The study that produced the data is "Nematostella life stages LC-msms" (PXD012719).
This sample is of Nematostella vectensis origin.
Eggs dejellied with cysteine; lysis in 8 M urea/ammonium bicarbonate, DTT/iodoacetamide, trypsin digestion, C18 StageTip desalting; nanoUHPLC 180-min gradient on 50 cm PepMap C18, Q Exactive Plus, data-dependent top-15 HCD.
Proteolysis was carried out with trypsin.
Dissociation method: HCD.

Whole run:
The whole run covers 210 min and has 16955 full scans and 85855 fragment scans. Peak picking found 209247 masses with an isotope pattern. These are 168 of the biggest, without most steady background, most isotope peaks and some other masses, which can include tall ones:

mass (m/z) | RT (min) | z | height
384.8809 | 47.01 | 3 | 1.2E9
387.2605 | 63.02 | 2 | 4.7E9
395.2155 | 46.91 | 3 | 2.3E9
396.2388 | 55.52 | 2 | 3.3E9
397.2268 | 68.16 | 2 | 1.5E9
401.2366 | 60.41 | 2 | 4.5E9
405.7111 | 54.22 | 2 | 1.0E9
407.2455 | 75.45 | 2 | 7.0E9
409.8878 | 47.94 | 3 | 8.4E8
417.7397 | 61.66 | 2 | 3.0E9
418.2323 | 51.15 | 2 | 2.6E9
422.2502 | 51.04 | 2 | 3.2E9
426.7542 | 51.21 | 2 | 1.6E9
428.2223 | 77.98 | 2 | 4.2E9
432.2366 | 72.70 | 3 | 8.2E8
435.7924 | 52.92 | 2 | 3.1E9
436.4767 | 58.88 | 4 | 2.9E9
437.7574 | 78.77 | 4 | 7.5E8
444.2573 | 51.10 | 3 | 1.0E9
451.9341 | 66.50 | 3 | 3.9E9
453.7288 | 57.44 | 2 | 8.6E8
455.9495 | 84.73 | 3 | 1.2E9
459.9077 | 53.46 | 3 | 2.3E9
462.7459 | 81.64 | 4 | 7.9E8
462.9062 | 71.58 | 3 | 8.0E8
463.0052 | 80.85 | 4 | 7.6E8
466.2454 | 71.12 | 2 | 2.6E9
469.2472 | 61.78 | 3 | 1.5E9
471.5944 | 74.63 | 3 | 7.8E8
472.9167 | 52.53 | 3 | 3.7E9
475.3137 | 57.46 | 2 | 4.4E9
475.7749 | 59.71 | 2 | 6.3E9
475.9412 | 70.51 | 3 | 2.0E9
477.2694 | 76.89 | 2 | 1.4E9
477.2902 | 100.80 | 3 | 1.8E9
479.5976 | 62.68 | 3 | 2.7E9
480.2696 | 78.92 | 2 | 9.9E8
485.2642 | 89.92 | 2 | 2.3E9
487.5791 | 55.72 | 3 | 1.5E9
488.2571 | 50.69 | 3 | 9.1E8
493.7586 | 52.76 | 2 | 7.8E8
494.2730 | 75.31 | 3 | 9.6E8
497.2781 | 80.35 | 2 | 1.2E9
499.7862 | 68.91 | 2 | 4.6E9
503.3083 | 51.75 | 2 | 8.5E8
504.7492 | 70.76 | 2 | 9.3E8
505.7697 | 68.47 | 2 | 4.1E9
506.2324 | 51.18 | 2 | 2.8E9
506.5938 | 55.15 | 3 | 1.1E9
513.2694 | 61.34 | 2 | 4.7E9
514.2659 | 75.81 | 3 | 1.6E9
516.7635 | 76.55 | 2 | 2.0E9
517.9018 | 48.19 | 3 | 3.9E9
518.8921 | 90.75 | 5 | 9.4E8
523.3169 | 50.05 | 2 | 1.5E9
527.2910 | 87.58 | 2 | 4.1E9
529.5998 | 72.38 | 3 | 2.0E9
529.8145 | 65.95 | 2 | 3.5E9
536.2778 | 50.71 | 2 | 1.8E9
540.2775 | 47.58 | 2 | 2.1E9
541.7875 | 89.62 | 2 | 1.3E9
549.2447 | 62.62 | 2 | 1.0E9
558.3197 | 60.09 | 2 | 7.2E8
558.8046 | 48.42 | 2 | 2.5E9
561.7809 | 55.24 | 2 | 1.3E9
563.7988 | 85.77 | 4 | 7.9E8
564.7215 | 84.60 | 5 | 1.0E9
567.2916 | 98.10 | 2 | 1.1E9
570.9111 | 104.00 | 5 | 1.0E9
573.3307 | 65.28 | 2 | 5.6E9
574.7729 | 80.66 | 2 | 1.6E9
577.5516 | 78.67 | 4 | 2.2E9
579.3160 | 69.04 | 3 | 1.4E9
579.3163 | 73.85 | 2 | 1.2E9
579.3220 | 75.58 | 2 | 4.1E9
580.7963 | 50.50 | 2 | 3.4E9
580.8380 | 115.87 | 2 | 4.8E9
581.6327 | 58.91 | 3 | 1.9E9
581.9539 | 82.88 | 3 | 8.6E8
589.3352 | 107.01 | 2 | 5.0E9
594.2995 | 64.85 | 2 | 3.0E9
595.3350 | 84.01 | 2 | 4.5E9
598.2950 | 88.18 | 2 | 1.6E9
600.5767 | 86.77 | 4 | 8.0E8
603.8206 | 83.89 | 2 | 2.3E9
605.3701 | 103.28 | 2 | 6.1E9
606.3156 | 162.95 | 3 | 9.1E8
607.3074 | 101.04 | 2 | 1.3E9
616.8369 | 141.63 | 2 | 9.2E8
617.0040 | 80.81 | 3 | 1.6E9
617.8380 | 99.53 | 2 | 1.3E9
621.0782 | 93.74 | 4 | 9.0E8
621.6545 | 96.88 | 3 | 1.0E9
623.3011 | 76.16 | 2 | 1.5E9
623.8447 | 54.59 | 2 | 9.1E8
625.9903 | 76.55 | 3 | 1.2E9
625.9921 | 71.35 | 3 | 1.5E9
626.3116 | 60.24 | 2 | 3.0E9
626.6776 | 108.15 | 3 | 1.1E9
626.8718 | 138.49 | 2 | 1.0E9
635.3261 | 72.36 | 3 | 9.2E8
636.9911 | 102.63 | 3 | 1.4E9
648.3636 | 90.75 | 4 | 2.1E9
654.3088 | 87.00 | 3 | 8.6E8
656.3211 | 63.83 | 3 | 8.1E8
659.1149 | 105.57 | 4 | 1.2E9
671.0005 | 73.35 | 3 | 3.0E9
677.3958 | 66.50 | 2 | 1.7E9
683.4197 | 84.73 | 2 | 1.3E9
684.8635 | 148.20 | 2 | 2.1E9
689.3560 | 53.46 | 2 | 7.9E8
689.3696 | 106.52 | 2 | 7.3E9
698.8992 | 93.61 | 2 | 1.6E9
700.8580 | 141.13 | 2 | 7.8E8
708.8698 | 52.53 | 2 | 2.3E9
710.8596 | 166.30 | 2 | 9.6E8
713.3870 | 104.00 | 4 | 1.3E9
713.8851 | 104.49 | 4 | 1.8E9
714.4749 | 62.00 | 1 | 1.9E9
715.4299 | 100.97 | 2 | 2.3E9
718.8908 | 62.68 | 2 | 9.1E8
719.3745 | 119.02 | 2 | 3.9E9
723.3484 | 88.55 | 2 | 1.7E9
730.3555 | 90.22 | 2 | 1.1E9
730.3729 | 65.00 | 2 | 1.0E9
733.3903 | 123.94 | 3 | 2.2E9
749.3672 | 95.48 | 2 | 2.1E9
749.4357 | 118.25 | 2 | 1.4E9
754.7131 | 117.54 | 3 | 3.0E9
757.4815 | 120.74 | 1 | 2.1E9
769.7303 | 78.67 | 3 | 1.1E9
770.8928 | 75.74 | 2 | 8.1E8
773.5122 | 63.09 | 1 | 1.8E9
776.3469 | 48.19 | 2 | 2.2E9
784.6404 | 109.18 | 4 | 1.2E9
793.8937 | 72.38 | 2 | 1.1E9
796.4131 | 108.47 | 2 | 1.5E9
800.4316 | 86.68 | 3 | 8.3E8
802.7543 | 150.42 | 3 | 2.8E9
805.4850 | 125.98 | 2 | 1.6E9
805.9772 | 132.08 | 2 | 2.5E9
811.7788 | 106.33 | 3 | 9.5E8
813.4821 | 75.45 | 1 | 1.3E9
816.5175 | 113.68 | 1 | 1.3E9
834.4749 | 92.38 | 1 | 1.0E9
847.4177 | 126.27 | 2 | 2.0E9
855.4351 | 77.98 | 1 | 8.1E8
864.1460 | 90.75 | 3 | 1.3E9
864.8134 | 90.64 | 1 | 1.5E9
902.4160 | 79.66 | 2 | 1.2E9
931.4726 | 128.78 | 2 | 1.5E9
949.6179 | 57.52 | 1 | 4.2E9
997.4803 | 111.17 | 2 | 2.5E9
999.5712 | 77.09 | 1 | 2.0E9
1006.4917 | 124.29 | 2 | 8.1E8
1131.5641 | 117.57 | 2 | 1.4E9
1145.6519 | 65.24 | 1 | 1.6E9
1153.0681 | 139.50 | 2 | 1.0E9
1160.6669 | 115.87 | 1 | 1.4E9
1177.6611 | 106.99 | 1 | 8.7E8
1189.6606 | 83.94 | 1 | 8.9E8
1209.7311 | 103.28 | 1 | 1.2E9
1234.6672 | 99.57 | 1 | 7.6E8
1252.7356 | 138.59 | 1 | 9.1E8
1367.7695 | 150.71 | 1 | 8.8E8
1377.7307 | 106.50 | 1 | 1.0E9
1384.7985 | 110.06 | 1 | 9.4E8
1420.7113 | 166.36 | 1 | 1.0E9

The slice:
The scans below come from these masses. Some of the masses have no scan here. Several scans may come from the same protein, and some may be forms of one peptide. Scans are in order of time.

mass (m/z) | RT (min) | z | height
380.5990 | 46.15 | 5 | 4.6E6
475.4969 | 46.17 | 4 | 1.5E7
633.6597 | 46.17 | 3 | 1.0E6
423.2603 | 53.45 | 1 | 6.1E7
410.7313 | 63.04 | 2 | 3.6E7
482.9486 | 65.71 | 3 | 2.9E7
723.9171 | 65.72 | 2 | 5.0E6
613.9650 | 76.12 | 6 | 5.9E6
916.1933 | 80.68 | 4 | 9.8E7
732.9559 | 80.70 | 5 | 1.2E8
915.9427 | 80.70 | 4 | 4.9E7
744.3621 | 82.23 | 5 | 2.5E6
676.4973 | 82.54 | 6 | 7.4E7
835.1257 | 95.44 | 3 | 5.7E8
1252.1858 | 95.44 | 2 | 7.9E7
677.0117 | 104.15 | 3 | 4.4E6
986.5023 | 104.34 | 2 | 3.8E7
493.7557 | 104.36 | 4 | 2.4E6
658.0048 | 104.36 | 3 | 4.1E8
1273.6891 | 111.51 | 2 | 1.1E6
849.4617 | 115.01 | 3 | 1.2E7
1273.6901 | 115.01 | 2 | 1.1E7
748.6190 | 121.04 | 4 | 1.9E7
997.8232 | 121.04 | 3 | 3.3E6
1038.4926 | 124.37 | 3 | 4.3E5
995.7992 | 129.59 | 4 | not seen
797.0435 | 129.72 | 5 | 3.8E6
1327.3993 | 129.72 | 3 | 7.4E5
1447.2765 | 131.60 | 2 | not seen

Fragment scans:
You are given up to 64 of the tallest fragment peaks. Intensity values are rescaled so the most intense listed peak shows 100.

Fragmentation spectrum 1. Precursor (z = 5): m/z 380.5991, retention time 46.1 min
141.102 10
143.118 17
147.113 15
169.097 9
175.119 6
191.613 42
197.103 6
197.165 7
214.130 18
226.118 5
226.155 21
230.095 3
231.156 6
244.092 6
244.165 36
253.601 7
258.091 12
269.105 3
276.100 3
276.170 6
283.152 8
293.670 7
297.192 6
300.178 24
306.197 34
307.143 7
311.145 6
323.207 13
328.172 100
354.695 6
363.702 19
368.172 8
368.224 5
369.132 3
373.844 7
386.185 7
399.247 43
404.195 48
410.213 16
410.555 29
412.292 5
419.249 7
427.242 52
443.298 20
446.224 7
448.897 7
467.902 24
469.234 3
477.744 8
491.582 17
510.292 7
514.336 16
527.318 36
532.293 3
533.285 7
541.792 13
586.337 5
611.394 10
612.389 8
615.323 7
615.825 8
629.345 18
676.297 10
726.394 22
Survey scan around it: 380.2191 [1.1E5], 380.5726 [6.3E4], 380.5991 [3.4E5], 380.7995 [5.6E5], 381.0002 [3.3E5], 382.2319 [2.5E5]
Candidate: RGNVAGDFKNNPPKPC(+57.02)K - 0.99
Source protein: Elongation factor 1-alpha (NEMVEDRAFT_v1g247215, A7SSW8)
Assigned peaks: 147.113 y1 +K, 307.143 y2 +C(+57.02), 404.195 y3 +P, 532.293 y4 +K, 629.345 y5 +P, 726.394 y6 +P, 363.702 y6^2, 477.744 y8^2 +NN, 541.792 y9^2 +K, 615.323 y10^2 +F, 410.555 y10^3, 448.897 y11^3 +D, 467.902 y12^3 +G, 491.582 y13^3 +A, 214.130 b2 +RG, 328.172 b3 +N, 427.242 b4 +V, 386.185 y3-H2O, 469.234 y8-NH3^2, 197.103 b2-NH3, 311.145 b3-NH3, 410.213 b4-NH3, 300.178 a3, 399.247 a4, 226.155 PK internal, 230.095 PC(+57.02)-CO internal, 244.092 AGD internal, 258.091 PC(+57.02) internal, 276.170 FK internal, 323.207 PPK internal, 615.825 y10^2 iso1

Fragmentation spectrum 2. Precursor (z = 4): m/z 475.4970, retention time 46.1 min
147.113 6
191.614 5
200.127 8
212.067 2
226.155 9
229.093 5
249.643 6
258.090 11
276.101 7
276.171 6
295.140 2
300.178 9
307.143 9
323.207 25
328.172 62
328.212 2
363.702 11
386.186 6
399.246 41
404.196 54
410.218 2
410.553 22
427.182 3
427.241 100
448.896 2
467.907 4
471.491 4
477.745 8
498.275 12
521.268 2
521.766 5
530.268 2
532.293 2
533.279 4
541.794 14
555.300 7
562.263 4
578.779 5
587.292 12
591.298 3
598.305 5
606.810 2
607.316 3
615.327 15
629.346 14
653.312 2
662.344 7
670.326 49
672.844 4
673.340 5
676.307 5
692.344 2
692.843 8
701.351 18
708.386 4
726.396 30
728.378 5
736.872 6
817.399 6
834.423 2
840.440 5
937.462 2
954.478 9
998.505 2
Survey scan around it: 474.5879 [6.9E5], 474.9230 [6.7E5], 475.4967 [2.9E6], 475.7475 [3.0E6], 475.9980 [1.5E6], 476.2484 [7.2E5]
Same neutral mass as scan 1, in a different charge state and at about the same time. Shared peaks include scan 1's y6, y6^2, y8^2, y9^2, y10^2, y10^3, y11^3 and y12^3.
Candidate: RGNVAGDFKNNPPKPC(+57.02)K - 0.99
Source protein: Elongation factor 1-alpha (NEMVEDRAFT_v1g247215, A7SSW8)
Assigned peaks: 147.113 y1 +K, 307.143 y2 +C(+57.02), 404.196 y3 +P, 532.293 y4 +K, 629.346 y5 +P, 726.396 y6 +P, 363.702 y6^2, 840.440 y7 +N, 954.478 y8 +N, 477.745 y8^2, 541.794 y9^2 +K, 615.327 y10^2 +F, 410.553 y10^3, 672.844 y11^2 +D, 448.896 y11^3, 701.351 y12^2 +G, 467.907 y12^3, 736.872 y13^2 +A, 328.172 b3 +RGN, 427.241 b4 +V, 498.275 b5 +A, 249.643 b5^2, 555.300 b6 +G, 670.326 b7 +D, 817.399 b8 +F, 530.268 b10^2 +KN, 587.292 b11^2 +N, 386.186 y3-H2O, 937.462 y8-NH3, 533.279 y9-NH3^2, 606.810 y10-NH3^2, 692.344 y12-H2O^2, 692.843 y12-NH3^2, 834.423 y15-H2O^2, 410.218 b4-NH3, 521.268 b10-H2O^2, 578.779 b11-NH3^2, 300.178 a3, 399.246 a4, 226.155 PK internal, 229.093 NN internal, 258.090 PC(+57.02) internal, 276.171 FK internal, 323.207 PPK internal, 607.316 y10-NH3^2 iso1, 673.340 y11^2 iso1

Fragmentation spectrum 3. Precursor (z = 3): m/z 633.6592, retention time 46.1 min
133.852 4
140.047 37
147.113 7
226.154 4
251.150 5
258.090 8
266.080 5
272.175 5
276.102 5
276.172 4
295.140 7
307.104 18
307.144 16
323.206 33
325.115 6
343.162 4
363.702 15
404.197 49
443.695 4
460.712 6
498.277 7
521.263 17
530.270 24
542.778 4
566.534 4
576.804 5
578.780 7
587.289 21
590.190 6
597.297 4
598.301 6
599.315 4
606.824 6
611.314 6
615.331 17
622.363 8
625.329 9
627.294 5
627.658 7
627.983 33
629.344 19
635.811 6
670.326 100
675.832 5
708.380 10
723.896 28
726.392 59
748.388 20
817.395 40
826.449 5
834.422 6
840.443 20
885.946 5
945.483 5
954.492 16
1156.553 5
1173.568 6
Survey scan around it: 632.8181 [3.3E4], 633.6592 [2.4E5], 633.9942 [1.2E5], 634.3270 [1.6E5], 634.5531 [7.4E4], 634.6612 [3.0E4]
Same neutral mass as scan 2, in a different charge state and at about the same time. Shared peaks include that scan's y2, y3, y5, y6, y6^2, y7, y8 and y10^2.
Candidate: RGNVAGDFKNNPPKPC(+57.02)K - 0.99
Source protein: Elongation factor 1-alpha (NEMVEDRAFT_v1g247215, A7SSW8)
Assigned peaks: 147.113 y1 +K, 307.144 y2 +C(+57.02), 404.197 y3 +P, 629.344 y5 +PK, 726.392 y6 +P, 363.702 y6^2, 840.443 y7 +N, 954.492 y8 +N, 615.331 y10^2 +FK, 498.277 b5, 670.326 b7 +GD, 817.395 b8 +F, 945.483 b9 +K, 530.270 b10^2 +N, 1173.568 b11 +N, 587.289 b11^2, 635.811 b12^2 +P, 748.388 b14^2 +PK, 606.824 y10-NH3^2, 834.422 y15-H2O^2, 521.263 b10-H2O^2, 1156.553 b11-NH3, 578.780 b11-NH3^2, 627.294 b12-NH3^2, 675.832 b13-NH3^2, 627.658 parent-H2O^3, 627.983 parent-NH3^3, 226.154 PK internal, 258.090 PC(+57.02) internal, 276.172 FK internal, 323.206 PPK internal, 343.162 VAGD internal

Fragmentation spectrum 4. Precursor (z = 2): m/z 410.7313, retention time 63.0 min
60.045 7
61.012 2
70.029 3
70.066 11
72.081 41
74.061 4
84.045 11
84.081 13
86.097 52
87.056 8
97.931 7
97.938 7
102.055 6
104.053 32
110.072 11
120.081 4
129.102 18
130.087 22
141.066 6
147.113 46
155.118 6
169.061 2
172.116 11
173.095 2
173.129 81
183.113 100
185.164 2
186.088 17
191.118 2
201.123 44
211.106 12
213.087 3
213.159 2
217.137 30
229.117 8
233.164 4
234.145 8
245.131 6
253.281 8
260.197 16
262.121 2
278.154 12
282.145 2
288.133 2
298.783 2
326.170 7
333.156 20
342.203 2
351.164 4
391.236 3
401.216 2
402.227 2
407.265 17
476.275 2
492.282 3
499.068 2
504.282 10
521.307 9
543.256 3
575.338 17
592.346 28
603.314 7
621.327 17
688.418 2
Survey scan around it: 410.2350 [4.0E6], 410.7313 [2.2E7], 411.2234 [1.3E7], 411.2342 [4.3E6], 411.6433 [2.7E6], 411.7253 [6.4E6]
Candidate: EVANFLK - 0.98
Source protein: Elongation factor 1-alpha (NEMVEDRAFT_v1g247215, A7SSW8)
Assigned peaks: 147.113 y1 +K, 260.197 y2 +L, 407.265 y3 +F, 521.307 y4 +N, 592.346 y5 +A, 229.117 b2 +EV, 129.102 y1-H2O, 130.087 y1-NH3, 504.282 y4-NH3, 211.106 b2-H2O, 282.145 b3-H2O, 543.256 b5-H2O, 102.055 a1, 201.123 a2, 333.156 ANF internal, 72.081 imm V, 84.045 imm E-H2O, 84.081 imm K-NH3, 86.097 imm L/I, 87.056 imm N, 120.081 imm F

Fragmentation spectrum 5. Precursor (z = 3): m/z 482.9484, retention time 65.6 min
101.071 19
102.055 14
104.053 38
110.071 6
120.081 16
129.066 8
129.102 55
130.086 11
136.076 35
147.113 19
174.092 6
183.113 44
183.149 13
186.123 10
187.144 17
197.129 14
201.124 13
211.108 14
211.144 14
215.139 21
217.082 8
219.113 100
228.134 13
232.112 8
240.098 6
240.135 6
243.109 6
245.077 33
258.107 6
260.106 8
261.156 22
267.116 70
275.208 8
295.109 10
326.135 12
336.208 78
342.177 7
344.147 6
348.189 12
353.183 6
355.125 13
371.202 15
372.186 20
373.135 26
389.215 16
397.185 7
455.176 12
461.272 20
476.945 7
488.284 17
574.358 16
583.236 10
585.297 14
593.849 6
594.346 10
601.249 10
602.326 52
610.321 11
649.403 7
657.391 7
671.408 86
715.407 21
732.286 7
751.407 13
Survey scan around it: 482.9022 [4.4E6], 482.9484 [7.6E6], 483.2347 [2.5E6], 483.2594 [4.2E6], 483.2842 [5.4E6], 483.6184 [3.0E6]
Candidate: EIQKEVANFLKK - 0.90
Source protein: Elongation factor 1-alpha (NEMVEDRAFT_v1g247215, A7SSW8)
Assigned peaks: 147.113 y1 +K, 275.208 y2 +K, 649.403 y5 +NFL, 129.102 y1-H2O, 130.086 y1-NH3, 593.849 y10-H2O^2, 594.346 y10-NH3^2, 353.183 b3-H2O, 610.321 b5-H2O, 102.055 a1, 215.139 a2, 476.945 parent-H2O^3, 101.071 imm Q, 120.081 imm F
Further peaks fit a co-eluting peptide: EVDEQMLNVQNK, 3+, precursor 482.90. Ions: 261.156 y2, 344.147 b3, 389.215 y3, 488.284 y4, 601.249 b5, 602.326 y5, 715.407 y6, 732.286 b6

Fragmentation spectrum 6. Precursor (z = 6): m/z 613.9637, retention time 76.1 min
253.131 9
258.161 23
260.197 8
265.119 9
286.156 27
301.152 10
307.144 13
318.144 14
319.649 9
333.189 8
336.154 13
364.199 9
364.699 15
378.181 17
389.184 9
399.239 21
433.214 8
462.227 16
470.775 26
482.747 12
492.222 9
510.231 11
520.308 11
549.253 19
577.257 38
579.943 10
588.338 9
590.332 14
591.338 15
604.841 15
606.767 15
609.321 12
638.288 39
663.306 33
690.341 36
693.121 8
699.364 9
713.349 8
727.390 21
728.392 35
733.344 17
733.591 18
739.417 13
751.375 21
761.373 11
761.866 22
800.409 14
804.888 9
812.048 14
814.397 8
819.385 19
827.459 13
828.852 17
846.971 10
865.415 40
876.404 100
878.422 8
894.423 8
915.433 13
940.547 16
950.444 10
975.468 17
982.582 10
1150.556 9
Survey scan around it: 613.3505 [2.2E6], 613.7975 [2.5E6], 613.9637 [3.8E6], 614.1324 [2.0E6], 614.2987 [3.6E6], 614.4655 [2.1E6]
Candidate: SFTAQVIVM(+15.99)NHPGEIHAGYSPVLDC(+57.02)HTAHIAC(+57.02)K at M+2 - 0.70; or SFTAQVIVM(+15.99)N(+0.98)HPGEIHAGYSPVLDC(+57.02)HTAHIAC(+57.02)K at M+1 - 0.10; or SFTAQVIVMNHP(+15.99)GEIHAGYSPVLDC(+57.02)HTAHIAC(+57.02)K at M+2 - 0.05; or anything else - 0.15
Source protein: Elongation factor 1-alpha (NEMVEDRAFT_v1g247215, A7SSW8)
Assigned peaks (best match): 307.144 y2 +C(+57.02)K, 378.181 y3 +A, 699.364 y6 +AHI, 800.409 y7 +T, 549.253 y9^2 +C(+57.02)H, 606.767 y10^2 +D, 663.306 y11^2 +L, 761.373 y13^2 +PV, 804.888 y14^2 +S, 950.444 y17^2 +AGY, 336.154 b3 +SFT, 690.341 b19^3, 318.144 b3-H2O, 389.184 b4-H2O, 301.152 TAQ internal

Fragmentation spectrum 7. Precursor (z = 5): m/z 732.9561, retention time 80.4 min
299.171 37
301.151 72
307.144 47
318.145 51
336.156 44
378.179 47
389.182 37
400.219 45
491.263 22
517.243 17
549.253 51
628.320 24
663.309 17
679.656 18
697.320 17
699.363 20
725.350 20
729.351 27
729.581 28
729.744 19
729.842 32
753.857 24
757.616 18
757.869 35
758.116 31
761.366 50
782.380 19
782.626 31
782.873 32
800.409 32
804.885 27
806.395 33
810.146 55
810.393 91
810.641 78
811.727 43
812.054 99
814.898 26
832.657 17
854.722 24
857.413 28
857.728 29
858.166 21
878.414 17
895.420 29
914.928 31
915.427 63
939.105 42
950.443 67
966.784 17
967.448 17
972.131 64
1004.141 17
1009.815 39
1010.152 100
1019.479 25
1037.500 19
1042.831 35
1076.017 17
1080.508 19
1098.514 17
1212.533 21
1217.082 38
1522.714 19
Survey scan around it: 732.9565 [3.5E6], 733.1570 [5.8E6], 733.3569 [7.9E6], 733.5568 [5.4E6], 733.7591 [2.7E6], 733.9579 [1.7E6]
Candidate: SFTAQVIVMNHPGEIHAGYSPVLDC(+57.02)HTAHIAC(+57.02)K - 0.99
Source protein: Elongation factor 1-alpha (NEMVEDRAFT_v1g247215, A7SSW8)
Assigned peaks: 307.144 y2 +C(+57.02)K, 378.179 y3 +A, 491.263 y4 +I, 628.320 y5 +H, 699.363 y6 +A, 800.409 y7 +T, 549.253 y9^2 +C(+57.02)H, 1212.533 y10 +D, 663.309 y11^2 +L, 761.366 y13^2 +PV, 804.885 y14^2 +S, 914.928 y16^2 +GY, 950.443 y17^2 +A, 679.656 y18^3 +H, 1217.082 y22^2, 811.727 y22^3, 857.413 y23^3 +H, 895.420 y24^3 +N, 939.105 y25^3 +M, 972.131 y26^3 +V, 1009.815 y27^3 +I, 1042.831 y28^3 +V, 336.156 b3 +SFT, 318.145 b3-H2O, 389.182 b4-H2O, 517.243 b5-H2O, 729.351 parent-H2O^5, 299.171 AQV internal, 301.151 TAQ internal, 400.219 TAQV internal, 812.054 y22^3 iso1, 915.427 y16^2 iso1, 1010.152 y27^3 iso1

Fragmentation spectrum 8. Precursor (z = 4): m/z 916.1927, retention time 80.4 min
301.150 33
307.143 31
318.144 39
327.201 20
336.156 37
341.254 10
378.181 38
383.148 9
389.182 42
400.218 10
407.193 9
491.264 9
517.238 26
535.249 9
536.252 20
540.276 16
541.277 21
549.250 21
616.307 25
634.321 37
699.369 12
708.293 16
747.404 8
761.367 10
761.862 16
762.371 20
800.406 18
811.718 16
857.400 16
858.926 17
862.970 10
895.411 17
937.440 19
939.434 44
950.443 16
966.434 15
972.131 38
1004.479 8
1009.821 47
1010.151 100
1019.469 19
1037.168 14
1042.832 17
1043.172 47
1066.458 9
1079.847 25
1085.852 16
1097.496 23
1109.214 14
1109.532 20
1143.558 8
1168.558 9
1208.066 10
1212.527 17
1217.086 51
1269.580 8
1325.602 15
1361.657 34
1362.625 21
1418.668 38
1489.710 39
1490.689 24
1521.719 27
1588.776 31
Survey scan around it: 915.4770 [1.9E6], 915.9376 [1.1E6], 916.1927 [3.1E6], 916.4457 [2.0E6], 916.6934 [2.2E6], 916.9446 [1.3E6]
Candidate: SFTAQVIVMNHPGEIHAGYSPVLDC(+57.02)HTAHIAC(+57.02)K at M+1 - 0.85; or SFTAQVIVMN(+0.98)HPGEIHAGYSPVLDC(+57.02)HTAHIAC(+57.02)K - 0.05
Either deamidation, or the instrument picked a heavier isotope.
Source protein: Elongation factor 1-alpha (NEMVEDRAFT_v1g247215, A7SSW8)
Assigned peaks (best match): 307.143 y2 +C(+57.02)K, 378.181 y3 +A, 491.264 y4 +I, 699.369 y6 +AH, 800.406 y7 +T, 1097.496 y9 +C(+57.02)H, 549.250 y9^2, 1212.527 y10 +D, 1325.602 y11 +L, 1521.719 y13 +PV, 761.367 y13^2, 950.443 y17^2, 1217.086 y22^2, 811.718 y22^3, 857.400 y23^3 +H, 895.411 y24^3 +N, 972.131 y26^3 +VM, 1009.821 y27^3 +I, 1042.832 y28^3 +V, 1109.214 y30^3 +AQ, 336.156 b3 +SFT, 407.193 b4 +A, 535.249 b5 +Q, 634.321 b6 +V, 747.404 b7 +I, 1168.558 b22^2, 1362.625 b25^2 +LDC(+57.02), 1208.066 y22-H2O^2, 318.144 b3-H2O, 389.182 b4-H2O, 517.238 b5-H2O, 616.307 b6-H2O, 301.150 TAQ internal, 383.148 MNH internal, 400.218 TAQV internal, 536.252 b5 iso1, 761.862 y13^2 iso1, 762.371 y13^2 iso2, 1010.151 y27^3 iso1, 1043.172 y28^3 iso1

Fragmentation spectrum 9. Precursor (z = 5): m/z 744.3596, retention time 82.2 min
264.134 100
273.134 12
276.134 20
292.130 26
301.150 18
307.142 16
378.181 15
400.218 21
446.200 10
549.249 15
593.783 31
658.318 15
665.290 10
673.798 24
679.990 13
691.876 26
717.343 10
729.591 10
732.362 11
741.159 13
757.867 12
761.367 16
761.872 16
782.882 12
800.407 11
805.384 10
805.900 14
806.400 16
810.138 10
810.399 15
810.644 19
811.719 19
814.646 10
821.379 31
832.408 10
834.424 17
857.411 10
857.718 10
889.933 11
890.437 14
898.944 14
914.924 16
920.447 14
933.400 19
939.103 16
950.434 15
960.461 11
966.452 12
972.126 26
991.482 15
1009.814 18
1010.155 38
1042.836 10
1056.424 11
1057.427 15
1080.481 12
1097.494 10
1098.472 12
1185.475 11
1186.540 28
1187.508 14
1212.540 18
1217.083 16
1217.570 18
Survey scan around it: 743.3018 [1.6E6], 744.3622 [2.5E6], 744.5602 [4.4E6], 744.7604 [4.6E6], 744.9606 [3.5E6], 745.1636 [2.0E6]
Compared with scan 7, the neutral mass is about 57.02 Da heavier. Recurring here: scan 7's y17^2, y22^2, y22^3, y23^3, y25^3, y26^3, y27^3 and y28^3.
Candidate: (+57.02)-SFTAQVIVMNHPGEIHAGYSPVLDC(+57.02)HTAHIAC(+57.02)K - 0.55; or anything else - 0.45
Source protein: Elongation factor 1-alpha (NEMVEDRAFT_v1g247215, A7SSW8), if the peptide is right
Assigned peaks: 307.142 y2 +C(+57.02)K, 378.181 y3 +A, 800.407 y7, 1097.494 y9 +C(+57.02)H, 549.249 y9^2, 1212.540 y10 +D, 761.367 y13^2 +PVL, 914.924 y16^2 +GYS, 950.434 y17^2 +A, 717.343 y19^3 +IH, 1217.083 y22^2 +PGE, 811.719 y22^3, 857.411 y23^3 +H, 939.103 y25^3 +MN, 972.126 y26^3 +V, 1009.814 y27^3 +I, 1042.836 y28^3 +V, 292.130 b2 +(+57.02)-SF, 920.447 y8-NH3, 1080.481 y9-NH3, 446.200 b4-H2O, 832.408 b15-H2O^2, 264.134 a2, 301.150 TAQ internal, 400.218 TAQV internal, 761.872 y13^2 iso1, 1010.155 y27^3 iso1

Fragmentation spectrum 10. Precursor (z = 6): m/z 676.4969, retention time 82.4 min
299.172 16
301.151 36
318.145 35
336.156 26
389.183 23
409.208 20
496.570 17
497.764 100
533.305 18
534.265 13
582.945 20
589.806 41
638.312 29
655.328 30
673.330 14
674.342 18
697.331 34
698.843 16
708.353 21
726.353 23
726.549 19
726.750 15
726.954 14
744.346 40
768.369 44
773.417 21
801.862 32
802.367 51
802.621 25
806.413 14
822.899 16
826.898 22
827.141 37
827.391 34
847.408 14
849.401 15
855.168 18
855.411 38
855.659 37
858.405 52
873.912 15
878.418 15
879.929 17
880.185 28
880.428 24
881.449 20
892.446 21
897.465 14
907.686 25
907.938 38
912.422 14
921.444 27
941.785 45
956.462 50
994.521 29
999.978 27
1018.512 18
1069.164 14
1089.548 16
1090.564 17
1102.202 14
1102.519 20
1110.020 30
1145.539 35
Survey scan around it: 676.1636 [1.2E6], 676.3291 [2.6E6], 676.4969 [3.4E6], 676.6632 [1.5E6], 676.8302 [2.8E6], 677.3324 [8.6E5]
Candidate: SFTAQVIVMNHPGEIHAGYSPVLDC(+57.02)HTAHIAC(+57.02)KFDK at M+3 - 0.85; or SFTAQVIVMN(+0.98)HPGEIHAGYSPVLDC(+57.02)HTAHIAC(+57.02)KFDK at M+2 - 0.10
Either deamidation, or the instrument picked a heavier isotope.
Source protein: Elongation factor 1-alpha (NEMVEDRAFT_v1g247215, A7SSW8)
Assigned peaks (best match): 409.208 y3 +FDK, 697.331 y5 +C(+57.02)K, 768.369 y6 +A, 881.449 y7 +I, 1018.512 y8 +H, 1089.548 y9 +A, 744.346 y12^2 +C(+57.02)HT, 496.570 y12^3, 801.862 y13^2 +D, 858.405 y14^2 +L, 907.938 y15^2 +V, 956.462 y16^2 +P, 999.978 y17^2 +S, 1110.020 y19^2 +GY, 1145.539 y20^2 +A, 847.408 y22^3 +IH, 941.785 y25^3 +PGE, 1069.164 y28^3 +MNH, 336.156 b3 +SFT, 655.328 y11-H2O^2, 849.401 y14-H2O^2, 318.145 b3-H2O, 389.183 b4-H2O, 299.172 AQV internal, 301.151 TAQ internal, 534.265 PGEIH internal, 802.367 y13^2 iso1

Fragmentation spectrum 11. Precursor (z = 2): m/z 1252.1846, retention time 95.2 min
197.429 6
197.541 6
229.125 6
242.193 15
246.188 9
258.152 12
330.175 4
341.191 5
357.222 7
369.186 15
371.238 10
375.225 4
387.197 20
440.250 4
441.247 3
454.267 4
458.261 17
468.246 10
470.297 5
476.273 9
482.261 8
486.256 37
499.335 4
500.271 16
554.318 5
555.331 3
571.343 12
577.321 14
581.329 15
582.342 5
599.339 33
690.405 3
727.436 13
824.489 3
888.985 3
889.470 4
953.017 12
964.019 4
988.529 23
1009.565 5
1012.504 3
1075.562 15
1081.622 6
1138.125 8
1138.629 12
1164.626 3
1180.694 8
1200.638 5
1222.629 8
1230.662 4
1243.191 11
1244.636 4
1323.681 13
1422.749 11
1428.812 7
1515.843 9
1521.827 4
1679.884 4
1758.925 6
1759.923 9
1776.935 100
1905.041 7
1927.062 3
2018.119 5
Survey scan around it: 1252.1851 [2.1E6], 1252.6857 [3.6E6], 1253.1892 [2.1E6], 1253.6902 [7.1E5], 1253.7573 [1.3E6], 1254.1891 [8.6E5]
Candidate: VETGVLKPGTVVTFSPSNITTEVK - 0.99
Source protein: Elongation factor 1-alpha (NEMVEDRAFT_v1g247215, A7SSW8)
Assigned peaks: 375.225 y3 +EVK, 476.273 y4 +T, 577.321 y5 +T, 690.405 y6 +I, 988.529 y9 +PSN, 1075.562 y10 +S, 1222.629 y11 +F, 1323.681 y12 +T, 1422.749 y13 +V, 1521.827 y14 +V, 1679.884 y16 +GT, 1776.935 y17 +P, 888.985 y17^2, 1905.041 y18 +K, 953.017 y18^2, 2018.119 y19 +L, 1009.565 y19^2, 1138.125 y22^2 +TGV, 486.256 b5, 599.339 b6 +L, 727.436 b7 +K, 824.489 b8 +P, 1081.622 b11 +GTV, 1180.694 b12 +V, 1428.812 b14 +TF, 1515.843 b15 +S, 1927.062 b19, 458.261 y4-H2O, 1758.925 y17-H2O, 1759.923 y17-NH3, 468.246 b5-H2O, 581.329 b6-H2O, 582.342 b12-NH3^2, 571.343 a6, 1243.191 parent-H2O^2, 454.267 PGTVV internal, 1138.629 y22^2 iso1

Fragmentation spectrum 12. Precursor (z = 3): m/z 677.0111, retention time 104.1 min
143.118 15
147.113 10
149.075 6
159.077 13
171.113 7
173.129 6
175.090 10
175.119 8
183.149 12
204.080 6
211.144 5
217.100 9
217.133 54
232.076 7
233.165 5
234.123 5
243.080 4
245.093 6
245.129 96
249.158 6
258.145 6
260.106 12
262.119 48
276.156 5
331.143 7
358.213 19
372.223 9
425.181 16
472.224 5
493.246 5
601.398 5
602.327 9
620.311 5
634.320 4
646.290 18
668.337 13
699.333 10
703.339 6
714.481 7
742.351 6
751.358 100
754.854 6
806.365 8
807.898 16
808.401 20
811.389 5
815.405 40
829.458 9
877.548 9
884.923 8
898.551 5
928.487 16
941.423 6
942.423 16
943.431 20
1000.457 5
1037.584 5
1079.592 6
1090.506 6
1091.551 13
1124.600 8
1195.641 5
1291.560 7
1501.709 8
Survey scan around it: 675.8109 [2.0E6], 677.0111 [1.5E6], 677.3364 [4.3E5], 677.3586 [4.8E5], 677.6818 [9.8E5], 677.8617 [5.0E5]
Candidate: unassigned

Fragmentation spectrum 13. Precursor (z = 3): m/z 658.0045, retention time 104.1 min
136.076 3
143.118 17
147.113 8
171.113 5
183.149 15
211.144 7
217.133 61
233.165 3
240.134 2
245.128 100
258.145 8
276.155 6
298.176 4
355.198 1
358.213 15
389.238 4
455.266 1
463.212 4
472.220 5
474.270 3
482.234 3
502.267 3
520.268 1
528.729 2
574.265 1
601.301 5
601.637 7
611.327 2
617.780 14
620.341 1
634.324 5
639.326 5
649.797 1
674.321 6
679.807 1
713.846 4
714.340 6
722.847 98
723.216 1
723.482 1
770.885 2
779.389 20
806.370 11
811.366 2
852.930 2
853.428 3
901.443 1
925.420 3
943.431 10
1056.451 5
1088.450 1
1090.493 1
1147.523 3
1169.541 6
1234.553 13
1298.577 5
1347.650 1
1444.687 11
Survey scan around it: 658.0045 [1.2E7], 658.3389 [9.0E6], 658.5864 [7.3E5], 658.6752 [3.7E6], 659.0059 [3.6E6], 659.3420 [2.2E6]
Candidate: AVPFIPISGFHGDNMLEK - 0.99
Source protein: Elongation factor 1-alpha (NEMVEDRAFT_v1g247215, A7SSW8)
Assigned peaks: 147.113 y1 +K, 276.155 y2 +E, 389.238 y3 +L, 634.324 y5 +NM, 806.370 y7 +GD, 943.431 y8 +H, 472.220 y8^2, 1090.493 y9 +F, 1147.523 y10 +G, 574.265 y10^2, 1234.553 y11 +S, 617.780 y11^2, 1347.650 y12 +I, 674.321 y12^2, 1444.687 y13 +P, 722.847 y13^2, 779.389 y14^2 +I, 852.930 y15^2 +F, 901.443 y16^2 +P, 601.301 y16^3, 171.113 b2 +AV, 258.145 y2-H2O, 502.267 y4-H2O, 925.420 y8-H2O, 463.212 y8-H2O^2, 713.846 y13-H2O^2, 714.340 y13-NH3^2, 770.885 y14-NH3^2, 143.118 a2, 183.149 IP-CO internal, 211.144 IP internal, 217.133 PF-CO internal, 245.128 PF internal, 298.176 PIS internal, 355.198 PISG internal, 358.213 PFI internal, 455.266 PFIP internal, 639.326 PISGFH internal, 601.637 y16^3 iso1, 853.428 y15^2 iso1

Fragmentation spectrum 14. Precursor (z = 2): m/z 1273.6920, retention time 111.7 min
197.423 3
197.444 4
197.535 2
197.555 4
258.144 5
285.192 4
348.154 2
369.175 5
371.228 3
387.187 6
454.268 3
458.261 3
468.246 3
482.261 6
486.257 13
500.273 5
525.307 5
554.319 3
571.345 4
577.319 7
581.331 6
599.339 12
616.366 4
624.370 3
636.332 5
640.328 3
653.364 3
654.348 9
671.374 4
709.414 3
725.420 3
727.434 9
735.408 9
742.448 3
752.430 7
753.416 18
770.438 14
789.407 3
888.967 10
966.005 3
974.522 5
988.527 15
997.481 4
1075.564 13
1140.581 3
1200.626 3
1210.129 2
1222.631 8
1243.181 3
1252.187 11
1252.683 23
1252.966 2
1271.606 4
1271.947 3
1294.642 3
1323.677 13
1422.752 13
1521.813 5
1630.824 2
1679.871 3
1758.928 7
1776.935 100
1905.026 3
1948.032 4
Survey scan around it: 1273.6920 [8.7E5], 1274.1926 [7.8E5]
Against scan 11, this peptide measures about 43.01 Da heavier. The peaks in common include scan 11's y10, y11, y12, y13, y14, y16, y17 and y17^2. Moved by the same mass, divided by the ion's charge: that scan's b7 to 770.438, y18 to 1948.032, y18^2 to 974.522.
Candidate: VETGVLK(+43.01)PGTVVTFSPSNITTEVK - 0.90
Source protein: Elongation factor 1-alpha (NEMVEDRAFT_v1g247215, A7SSW8)
Assigned peaks: 577.319 y5, 988.527 y9, 1075.564 y10 +S, 1222.631 y11 +F, 1323.677 y12 +T, 1422.752 y13 +V, 1521.813 y14 +V, 1679.871 y16 +GT, 1776.935 y17 +P, 888.967 y17^2, 1948.032 y18 +K(+43.01), 974.522 y18^2, 387.187 b4, 486.257 b5 +V, 599.339 b6 +L, 770.438 b7 +K(+43.01), 1200.626 b23^2, 458.261 y4-H2O, 1758.928 y17-H2O, 966.005 y18-NH3^2, 369.175 b4-H2O, 468.246 b5-H2O, 581.331 b6-H2O, 752.430 b7-H2O, 753.416 b7-NH3, 571.345 a6, 742.448 a7, 258.144 TGV internal, 285.192 LK(+43.01) internal, 371.228 TGVL internal, 454.268 PGTVV internal

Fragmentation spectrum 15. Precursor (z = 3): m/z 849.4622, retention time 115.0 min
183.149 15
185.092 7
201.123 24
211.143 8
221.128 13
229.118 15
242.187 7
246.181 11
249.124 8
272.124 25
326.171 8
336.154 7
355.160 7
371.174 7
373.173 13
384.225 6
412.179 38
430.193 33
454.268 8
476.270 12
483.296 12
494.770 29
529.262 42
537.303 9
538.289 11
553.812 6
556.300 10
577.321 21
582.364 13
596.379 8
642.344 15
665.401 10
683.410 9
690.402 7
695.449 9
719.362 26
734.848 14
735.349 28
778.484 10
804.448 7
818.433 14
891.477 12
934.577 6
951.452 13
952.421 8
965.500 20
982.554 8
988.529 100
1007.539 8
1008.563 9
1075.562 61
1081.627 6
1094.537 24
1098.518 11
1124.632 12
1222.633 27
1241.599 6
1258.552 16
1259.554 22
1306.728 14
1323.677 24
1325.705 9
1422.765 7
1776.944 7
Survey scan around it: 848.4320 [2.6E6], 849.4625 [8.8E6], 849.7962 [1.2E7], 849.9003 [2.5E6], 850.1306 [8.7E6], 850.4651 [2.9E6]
Same neutral mass as scan 14, in a different charge state, but 3 min later. A modification may sit on another residue here, which would move the fragments between the two sites. Shared peaks include that scan's y5, y9, y10, y11, y12 and y17.
Candidate: (+43.01)-VETGVLKPGTVVTFSPSNITTEVK - 0.90
Source protein: Elongation factor 1-alpha (NEMVEDRAFT_v1g247215, A7SSW8)
Assigned peaks: 246.181 y2 +VK, 476.270 y4 +TE, 577.321 y5 +T, 690.402 y6 +I, 804.448 y7 +N, 891.477 y8 +S, 988.529 y9 +P, 494.770 y9^2, 1075.562 y10 +S, 538.289 y10^2, 1222.633 y11 +F, 1323.677 y12 +T, 1776.944 y17, 272.124 b2 +(+43.01)-VE, 373.173 b3 +T, 430.193 b4 +G, 529.262 b5 +V, 642.344 b6 +L, 1124.632 b11, 355.160 b3-H2O, 412.179 b4-H2O, 553.812 b11-H2O^2, 1306.728 b13-H2O, 185.092 SP internal, 201.123 TV internal, 221.128 TF-CO internal, 229.118 EV internal, 242.187 LK internal, 249.124 TF internal, 336.154 TFS internal, 384.225 KPGT internal, 454.268 PGTVV internal

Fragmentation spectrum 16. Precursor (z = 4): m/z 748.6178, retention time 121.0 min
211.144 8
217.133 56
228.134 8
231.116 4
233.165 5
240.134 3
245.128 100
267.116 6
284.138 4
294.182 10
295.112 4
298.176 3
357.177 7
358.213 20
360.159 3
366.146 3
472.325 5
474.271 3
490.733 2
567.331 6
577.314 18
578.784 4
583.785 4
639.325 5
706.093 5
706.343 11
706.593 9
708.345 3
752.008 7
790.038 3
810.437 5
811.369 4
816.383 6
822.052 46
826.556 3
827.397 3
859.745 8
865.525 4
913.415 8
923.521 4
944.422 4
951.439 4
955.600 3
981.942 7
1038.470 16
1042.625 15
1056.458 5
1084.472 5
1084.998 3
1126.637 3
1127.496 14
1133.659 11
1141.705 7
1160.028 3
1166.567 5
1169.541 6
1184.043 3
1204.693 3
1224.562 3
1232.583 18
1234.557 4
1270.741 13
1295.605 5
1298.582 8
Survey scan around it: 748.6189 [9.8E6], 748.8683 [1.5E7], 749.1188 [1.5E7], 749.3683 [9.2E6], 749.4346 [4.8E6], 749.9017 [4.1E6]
Relative to scan 13, the neutral mass is about 1019.45 Da heavier. Shifted by that mass, divided by the ion's charge: scan 13's y1 to 1166.567 (y9 here), y2 to 1295.605 (y10 here), y8^2 to 981.942 (y16^2 here), y11^2 to 1127.496 (y19^2 here), y12^2 to 1184.043 (y20^2 here).
Candidate: AVPFIPISGFHGDNMLEKSENMPWFK - 0.99
Source protein: Elongation factor 1-alpha (NEMVEDRAFT_v1g247215, A7SSW8)
Assigned peaks: 294.182 y2 +FK, 577.314 y4 +PW, 708.345 y5 +M, 951.439 y7 +EN, 1038.470 y8 +S, 1166.567 y9 +K, 583.785 y9^2, 1295.605 y10 +E, 827.397 y13^2 +NML, 913.415 y15^2 +GD, 981.942 y16^2 +H, 1127.496 y19^2 +SGF, 752.008 y19^3, 1184.043 y20^2 +I, 1232.583 y21^2 +P, 822.052 y21^3, 859.745 y22^3 +I, 706.093 y24^4 +PF, 298.176 PIS internal, 358.213 PFI internal, 639.325 PISGFH internal, 706.343 y24^4 iso1, 706.593 y24^4 iso2

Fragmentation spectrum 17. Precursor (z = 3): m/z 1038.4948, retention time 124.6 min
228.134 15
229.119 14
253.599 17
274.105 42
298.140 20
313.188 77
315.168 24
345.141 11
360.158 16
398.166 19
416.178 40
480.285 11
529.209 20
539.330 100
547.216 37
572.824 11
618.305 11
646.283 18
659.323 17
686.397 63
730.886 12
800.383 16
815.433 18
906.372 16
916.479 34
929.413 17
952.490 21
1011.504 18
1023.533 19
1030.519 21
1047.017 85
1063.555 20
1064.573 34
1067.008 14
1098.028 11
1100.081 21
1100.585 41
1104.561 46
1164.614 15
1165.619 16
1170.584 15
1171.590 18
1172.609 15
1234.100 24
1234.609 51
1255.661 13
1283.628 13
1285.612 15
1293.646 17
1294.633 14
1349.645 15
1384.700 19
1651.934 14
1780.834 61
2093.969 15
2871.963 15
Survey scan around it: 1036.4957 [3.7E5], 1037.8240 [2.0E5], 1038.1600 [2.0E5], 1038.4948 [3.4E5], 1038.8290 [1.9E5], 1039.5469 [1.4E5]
Candidate: TGDAAMVEMIPSKPMC(+57.02)VETFTEFPPLGR at M+2 - 0.99
Source protein: Elongation factor 1-alpha (NEMVEDRAFT_v1g247215, A7SSW8)
Assigned peaks: 539.330 y5, 686.397 y6 +F, 815.433 y7 +E, 916.479 y8 +T, 1063.555 y9 +F, 1164.614 y10 +T, 1293.646 y11 +E, 1780.834 y15, 1047.017 y18^2 +PSK, 274.105 b3 +TGD, 345.141 b4 +A, 416.178 b5 +A, 547.216 b6 +M, 646.283 b7 +V, 906.372 b9 +EM, 398.166 b5-H2O, 529.209 b6-H2O, 229.119 VE internal, 313.188 PSK internal, 360.158 MVE internal, 1165.619 y10 iso1

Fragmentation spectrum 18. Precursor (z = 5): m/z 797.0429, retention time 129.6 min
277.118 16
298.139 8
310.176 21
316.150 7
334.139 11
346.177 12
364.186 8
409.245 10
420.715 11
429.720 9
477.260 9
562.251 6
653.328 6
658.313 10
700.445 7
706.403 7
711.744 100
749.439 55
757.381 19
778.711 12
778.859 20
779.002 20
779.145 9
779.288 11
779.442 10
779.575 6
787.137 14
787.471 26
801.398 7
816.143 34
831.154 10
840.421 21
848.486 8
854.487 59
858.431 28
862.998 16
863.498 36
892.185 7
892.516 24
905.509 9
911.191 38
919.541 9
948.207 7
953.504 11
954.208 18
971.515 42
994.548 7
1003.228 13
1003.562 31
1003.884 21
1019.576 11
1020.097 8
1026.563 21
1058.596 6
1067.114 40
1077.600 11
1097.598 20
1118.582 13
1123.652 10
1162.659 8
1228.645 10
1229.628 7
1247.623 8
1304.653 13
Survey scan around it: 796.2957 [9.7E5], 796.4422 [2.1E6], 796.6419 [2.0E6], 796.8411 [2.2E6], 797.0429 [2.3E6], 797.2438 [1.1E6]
Candidate: KEANASGVTLFEGLDSILPPSRPSGLPLRLPLQDVYK at M+3 - 0.90
Source protein: Elongation factor 1-alpha (NEMVEDRAFT_v1g247215, A7SSW8)
Assigned peaks: 310.176 y2 +YK, 409.245 y3 +V, 848.486 y15^2, 1067.114 y19^2, 711.744 y19^3, 1123.652 y20^2 +L, 749.439 y20^3, 787.137 y21^3 +I, 816.143 y22^3 +S, 854.487 y23^3 +D, 892.185 y24^3 +L, 911.191 y25^3 +G, 954.208 y26^3 +E, 1003.228 y27^3 +F, 658.313 b7, 757.381 b8 +V, 858.431 b9 +T, 429.720 b9^2, 971.515 b10 +L, 1118.582 b11 +F, 1247.623 b12 +E, 1304.653 b13 +G, 1058.596 y19-NH3^2, 840.421 b9-H2O, 420.715 b9-H2O^2, 953.504 b10-H2O, 477.260 b10-H2O^2, 1229.628 b12-H2O, 801.398 b16-H2O^2, 277.118 FE internal, 298.139 LDS-H2O internal, 316.150 LDS internal, 334.139 FEG internal, 787.471 y21^3 iso1, 892.516 y24^3 iso1, 1003.562 y27^3 iso1

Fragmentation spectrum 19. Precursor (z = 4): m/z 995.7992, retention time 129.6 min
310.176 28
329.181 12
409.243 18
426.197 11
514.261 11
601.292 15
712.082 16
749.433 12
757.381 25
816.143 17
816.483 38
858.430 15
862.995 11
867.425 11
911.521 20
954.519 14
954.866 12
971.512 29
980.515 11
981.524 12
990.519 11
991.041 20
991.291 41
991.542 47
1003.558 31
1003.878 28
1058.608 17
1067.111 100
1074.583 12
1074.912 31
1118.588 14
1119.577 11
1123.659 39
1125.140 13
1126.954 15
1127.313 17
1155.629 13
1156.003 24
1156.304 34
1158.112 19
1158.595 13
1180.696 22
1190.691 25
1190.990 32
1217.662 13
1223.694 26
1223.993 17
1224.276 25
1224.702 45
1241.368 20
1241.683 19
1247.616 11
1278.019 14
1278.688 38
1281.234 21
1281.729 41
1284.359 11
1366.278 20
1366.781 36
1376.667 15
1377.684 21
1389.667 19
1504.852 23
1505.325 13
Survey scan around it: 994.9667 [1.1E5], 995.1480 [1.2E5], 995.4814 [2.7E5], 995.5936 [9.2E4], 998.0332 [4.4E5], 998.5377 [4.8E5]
Candidate: KEANASGVTLFEGLDSILPPSRPSGLPLRLPLQDVYK at M+2 - 0.90
Source protein: Elongation factor 1-alpha (NEMVEDRAFT_v1g247215, A7SSW8)
Assigned peaks: 310.176 y2 +YK, 409.243 y3 +V, 1067.111 y19^2, 1123.659 y20^2 +L, 749.433 y20^3, 1223.694 y22^2 +SI, 816.143 y22^3, 1281.234 y23^2 +D, 1366.278 y25^2 +GL, 1074.583 y29^3, 1155.629 y32^3 +SGV, 329.181 b3 +KEA, 514.261 b5 +NA, 601.292 b6 +S, 757.381 b8 +GV, 858.430 b9 +T, 971.512 b10 +L, 1118.588 b11 +F, 1247.616 b12 +E, 1278.019 b36^3, 1058.608 y19-NH3^2, 426.197 b4-NH3, 991.041 parent-NH3^4, 816.483 y22^3 iso1, 991.291 parent-NH3^4 iso1, 991.542 parent-NH3^4 iso2, 1074.912 y29^3 iso1, 1281.729 y23^2 iso1, 1366.781 y25^2 iso1

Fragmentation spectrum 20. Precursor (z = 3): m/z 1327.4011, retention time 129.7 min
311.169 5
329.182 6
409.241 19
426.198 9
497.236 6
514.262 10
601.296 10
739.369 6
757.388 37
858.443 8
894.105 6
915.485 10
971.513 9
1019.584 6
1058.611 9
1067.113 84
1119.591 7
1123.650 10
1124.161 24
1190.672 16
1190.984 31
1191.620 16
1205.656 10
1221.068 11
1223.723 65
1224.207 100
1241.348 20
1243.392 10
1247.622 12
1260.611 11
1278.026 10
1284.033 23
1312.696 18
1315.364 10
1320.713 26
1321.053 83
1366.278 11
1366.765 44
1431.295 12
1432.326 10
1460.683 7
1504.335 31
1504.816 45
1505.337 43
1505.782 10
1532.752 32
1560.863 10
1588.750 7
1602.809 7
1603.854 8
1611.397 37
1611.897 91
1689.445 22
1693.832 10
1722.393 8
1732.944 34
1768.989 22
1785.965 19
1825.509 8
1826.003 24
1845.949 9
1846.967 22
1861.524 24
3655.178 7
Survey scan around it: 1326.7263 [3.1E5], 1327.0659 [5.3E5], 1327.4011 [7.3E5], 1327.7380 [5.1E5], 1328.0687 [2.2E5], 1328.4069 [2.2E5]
Candidate: KEANASGVTLFEGLDSILPPSRPSGLPLRLPLQDVYK at M+2 - 0.90
Source protein: Elongation factor 1-alpha (NEMVEDRAFT_v1g247215, A7SSW8)
Assigned peaks: 409.241 y3 +VYK, 1067.113 y19^2, 1123.650 y20^2 +L, 1223.723 y22^2 +SI, 1366.278 y25^2 +GLD, 1504.335 y27^2 +FE, 1560.863 y28^2 +L, 1611.397 y29^2 +T, 1689.445 y31^2 +GV, 1732.944 y32^2 +S, 1825.509 y34^2 +NA, 1284.033 y36^3 +EA, 329.182 b3 +KEA, 514.262 b5 +NA, 601.296 b6 +S, 757.388 b8 +GV, 858.443 b9 +T, 971.513 b10 +L, 1247.622 b12 +FE, 1532.752 b15 +GLD, 1845.949 b18 +SIL, 1058.611 y19-NH3^2, 311.169 b3-H2O, 426.198 b4-NH3, 497.236 b5-NH3, 739.369 b8-H2O, 1826.003 b35-H2O^2, 1320.713 parent-H2O^3, 1321.053 parent-NH3^3, 1124.161 y20^2 iso1, 1611.897 y29^2 iso1, 1846.967 b18 iso1

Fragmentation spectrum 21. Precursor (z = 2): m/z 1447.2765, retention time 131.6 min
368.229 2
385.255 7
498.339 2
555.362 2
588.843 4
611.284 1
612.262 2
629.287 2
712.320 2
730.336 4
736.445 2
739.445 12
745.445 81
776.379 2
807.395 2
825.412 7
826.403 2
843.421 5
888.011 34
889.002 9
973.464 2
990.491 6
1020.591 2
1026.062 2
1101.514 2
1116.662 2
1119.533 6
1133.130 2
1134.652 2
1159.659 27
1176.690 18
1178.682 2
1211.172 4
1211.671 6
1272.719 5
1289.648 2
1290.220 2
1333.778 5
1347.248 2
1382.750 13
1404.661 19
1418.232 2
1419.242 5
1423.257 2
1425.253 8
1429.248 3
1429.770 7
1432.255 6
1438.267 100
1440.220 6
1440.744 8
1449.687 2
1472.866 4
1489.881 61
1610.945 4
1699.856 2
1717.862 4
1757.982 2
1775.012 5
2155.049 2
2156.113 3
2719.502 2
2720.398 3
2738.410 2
Candidate: EANASGVTLFEGLDSILPPSRPSGLPLR - 0.99
Source protein: Elongation factor 1-alpha (NEMVEDRAFT_v1g247215, A7SSW8)
Assigned peaks: 385.255 y3 +PLR, 498.339 y4 +L, 555.362 y5 +G, 739.445 y7 +PS, 1176.690 y11, 1489.881 y14 +SIL, 745.445 y14^2, 1775.012 y17 +GLD, 888.011 y17^2, 1026.062 y19^2 +FE, 1133.130 y21^2 +TL, 1211.172 y23^2 +GV, 1290.220 y25^2 +AS, 1382.750 y27^2 +AN, 629.287 b7, 730.336 b8 +T, 843.421 b9 +L, 990.491 b10 +F, 1119.533 b11 +E, 1289.648 b13 +GL, 1404.661 b14 +D, 1717.862 b17 +SIL, 368.229 y3-NH3, 1159.659 y11-NH3, 1472.866 y14-NH3, 736.445 y14-H2O^2, 1757.982 y17-NH3, 611.284 b7-H2O, 612.262 b7-NH3, 712.320 b8-H2O, 825.412 b9-H2O, 973.464 b10-NH3, 1101.514 b11-H2O, 1699.856 b17-H2O, 1438.267 parent-H2O^2, 1211.671 y23^2 iso1

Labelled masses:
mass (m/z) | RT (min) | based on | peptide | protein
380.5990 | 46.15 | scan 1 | RGNVAGDFKNNPPKPC(+57.02)K | Elongation factor 1-alpha (A7SSW8)
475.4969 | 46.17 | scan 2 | RGNVAGDFKNNPPKPC(+57.02)K | Elongation factor 1-alpha (A7SSW8)
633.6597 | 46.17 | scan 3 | RGNVAGDFKNNPPKPC(+57.02)K | Elongation factor 1-alpha (A7SSW8)
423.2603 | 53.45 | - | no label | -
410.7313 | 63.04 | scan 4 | EVANFLK | Elongation factor 1-alpha (A7SSW8)
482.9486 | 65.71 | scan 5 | EIQKEVANFLKK | Elongation factor 1-alpha (A7SSW8)
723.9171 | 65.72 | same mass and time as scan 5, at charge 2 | EIQKEVANFLKK | Elongation factor 1-alpha (A7SSW8)
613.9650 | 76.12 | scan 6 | SFTAQVIVM(+15.99)NHPGEIHAGYSPVLDC(+57.02)HTAHIAC(+57.02)K at M+2 (modification uncertain) | Elongation factor 1-alpha (A7SSW8)
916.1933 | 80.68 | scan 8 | SFTAQVIVMNHPGEIHAGYSPVLDC(+57.02)HTAHIAC(+57.02)K at M+1 | Elongation factor 1-alpha (A7SSW8)
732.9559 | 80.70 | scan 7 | SFTAQVIVMNHPGEIHAGYSPVLDC(+57.02)HTAHIAC(+57.02)K | Elongation factor 1-alpha (A7SSW8)
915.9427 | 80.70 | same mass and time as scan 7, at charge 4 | SFTAQVIVMNHPGEIHAGYSPVLDC(+57.02)HTAHIAC(+57.02)K | Elongation factor 1-alpha (A7SSW8)
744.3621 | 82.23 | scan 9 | (+57.02)-SFTAQVIVMNHPGEIHAGYSPVLDC(+57.02)HTAHIAC(+57.02)K (uncertain) | Elongation factor 1-alpha (A7SSW8), if the peptide is right
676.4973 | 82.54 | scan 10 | SFTAQVIVMNHPGEIHAGYSPVLDC(+57.02)HTAHIAC(+57.02)KFDK at M+3 | Elongation factor 1-alpha (A7SSW8)
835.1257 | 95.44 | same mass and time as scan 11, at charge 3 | VETGVLKPGTVVTFSPSNITTEVK | Elongation factor 1-alpha (A7SSW8)
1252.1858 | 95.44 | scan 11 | VETGVLKPGTVVTFSPSNITTEVK | Elongation factor 1-alpha (A7SSW8)
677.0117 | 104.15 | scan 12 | no label | -
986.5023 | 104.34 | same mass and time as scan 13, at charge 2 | AVPFIPISGFHGDNMLEK | Elongation factor 1-alpha (A7SSW8)
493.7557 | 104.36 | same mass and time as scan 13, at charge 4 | AVPFIPISGFHGDNMLEK | Elongation factor 1-alpha (A7SSW8)
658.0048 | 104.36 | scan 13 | AVPFIPISGFHGDNMLEK | Elongation factor 1-alpha (A7SSW8)
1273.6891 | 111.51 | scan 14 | VETGVLK(+43.01)PGTVVTFSPSNITTEVK | Elongation factor 1-alpha (A7SSW8)
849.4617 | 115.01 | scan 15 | (+43.01)-VETGVLKPGTVVTFSPSNITTEVK | Elongation factor 1-alpha (A7SSW8)
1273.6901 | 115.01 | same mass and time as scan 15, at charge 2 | (+43.01)-VETGVLKPGTVVTFSPSNITTEVK | Elongation factor 1-alpha (A7SSW8)
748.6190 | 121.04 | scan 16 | AVPFIPISGFHGDNMLEKSENMPWFK | Elongation factor 1-alpha (A7SSW8)
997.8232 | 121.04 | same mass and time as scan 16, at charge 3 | AVPFIPISGFHGDNMLEKSENMPWFK | Elongation factor 1-alpha (A7SSW8)
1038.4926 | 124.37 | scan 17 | TGDAAMVEMIPSKPMC(+57.02)VETFTEFPPLGR at M+2 | Elongation factor 1-alpha (A7SSW8)
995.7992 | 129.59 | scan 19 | KEANASGVTLFEGLDSILPPSRPSGLPLRLPLQDVYK at M+2 | Elongation factor 1-alpha (A7SSW8)
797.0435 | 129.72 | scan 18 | KEANASGVTLFEGLDSILPPSRPSGLPLRLPLQDVYK at M+3 | Elongation factor 1-alpha (A7SSW8)
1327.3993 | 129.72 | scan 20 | KEANASGVTLFEGLDSILPPSRPSGLPLRLPLQDVYK at M+2 | Elongation factor 1-alpha (A7SSW8)
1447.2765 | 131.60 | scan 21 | EANASGVTLFEGLDSILPPSRPSGLPLR | Elongation factor 1-alpha (A7SSW8)

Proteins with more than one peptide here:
- Scans 1, 2, 3, 4, 5, 6, 7, 8, 10, 11, 13, 14, 15, 16, 17, 18, 19, 20 and 21: 11 peptides of Elongation factor 1-alpha (NEMVEDRAFT_v1g247215, A7SSW8). These scans cover residues 169-180, 187-212, 225-261, 273-296, 328-380 and 402-429 of its 472 residues. Scan 9 may belong here too.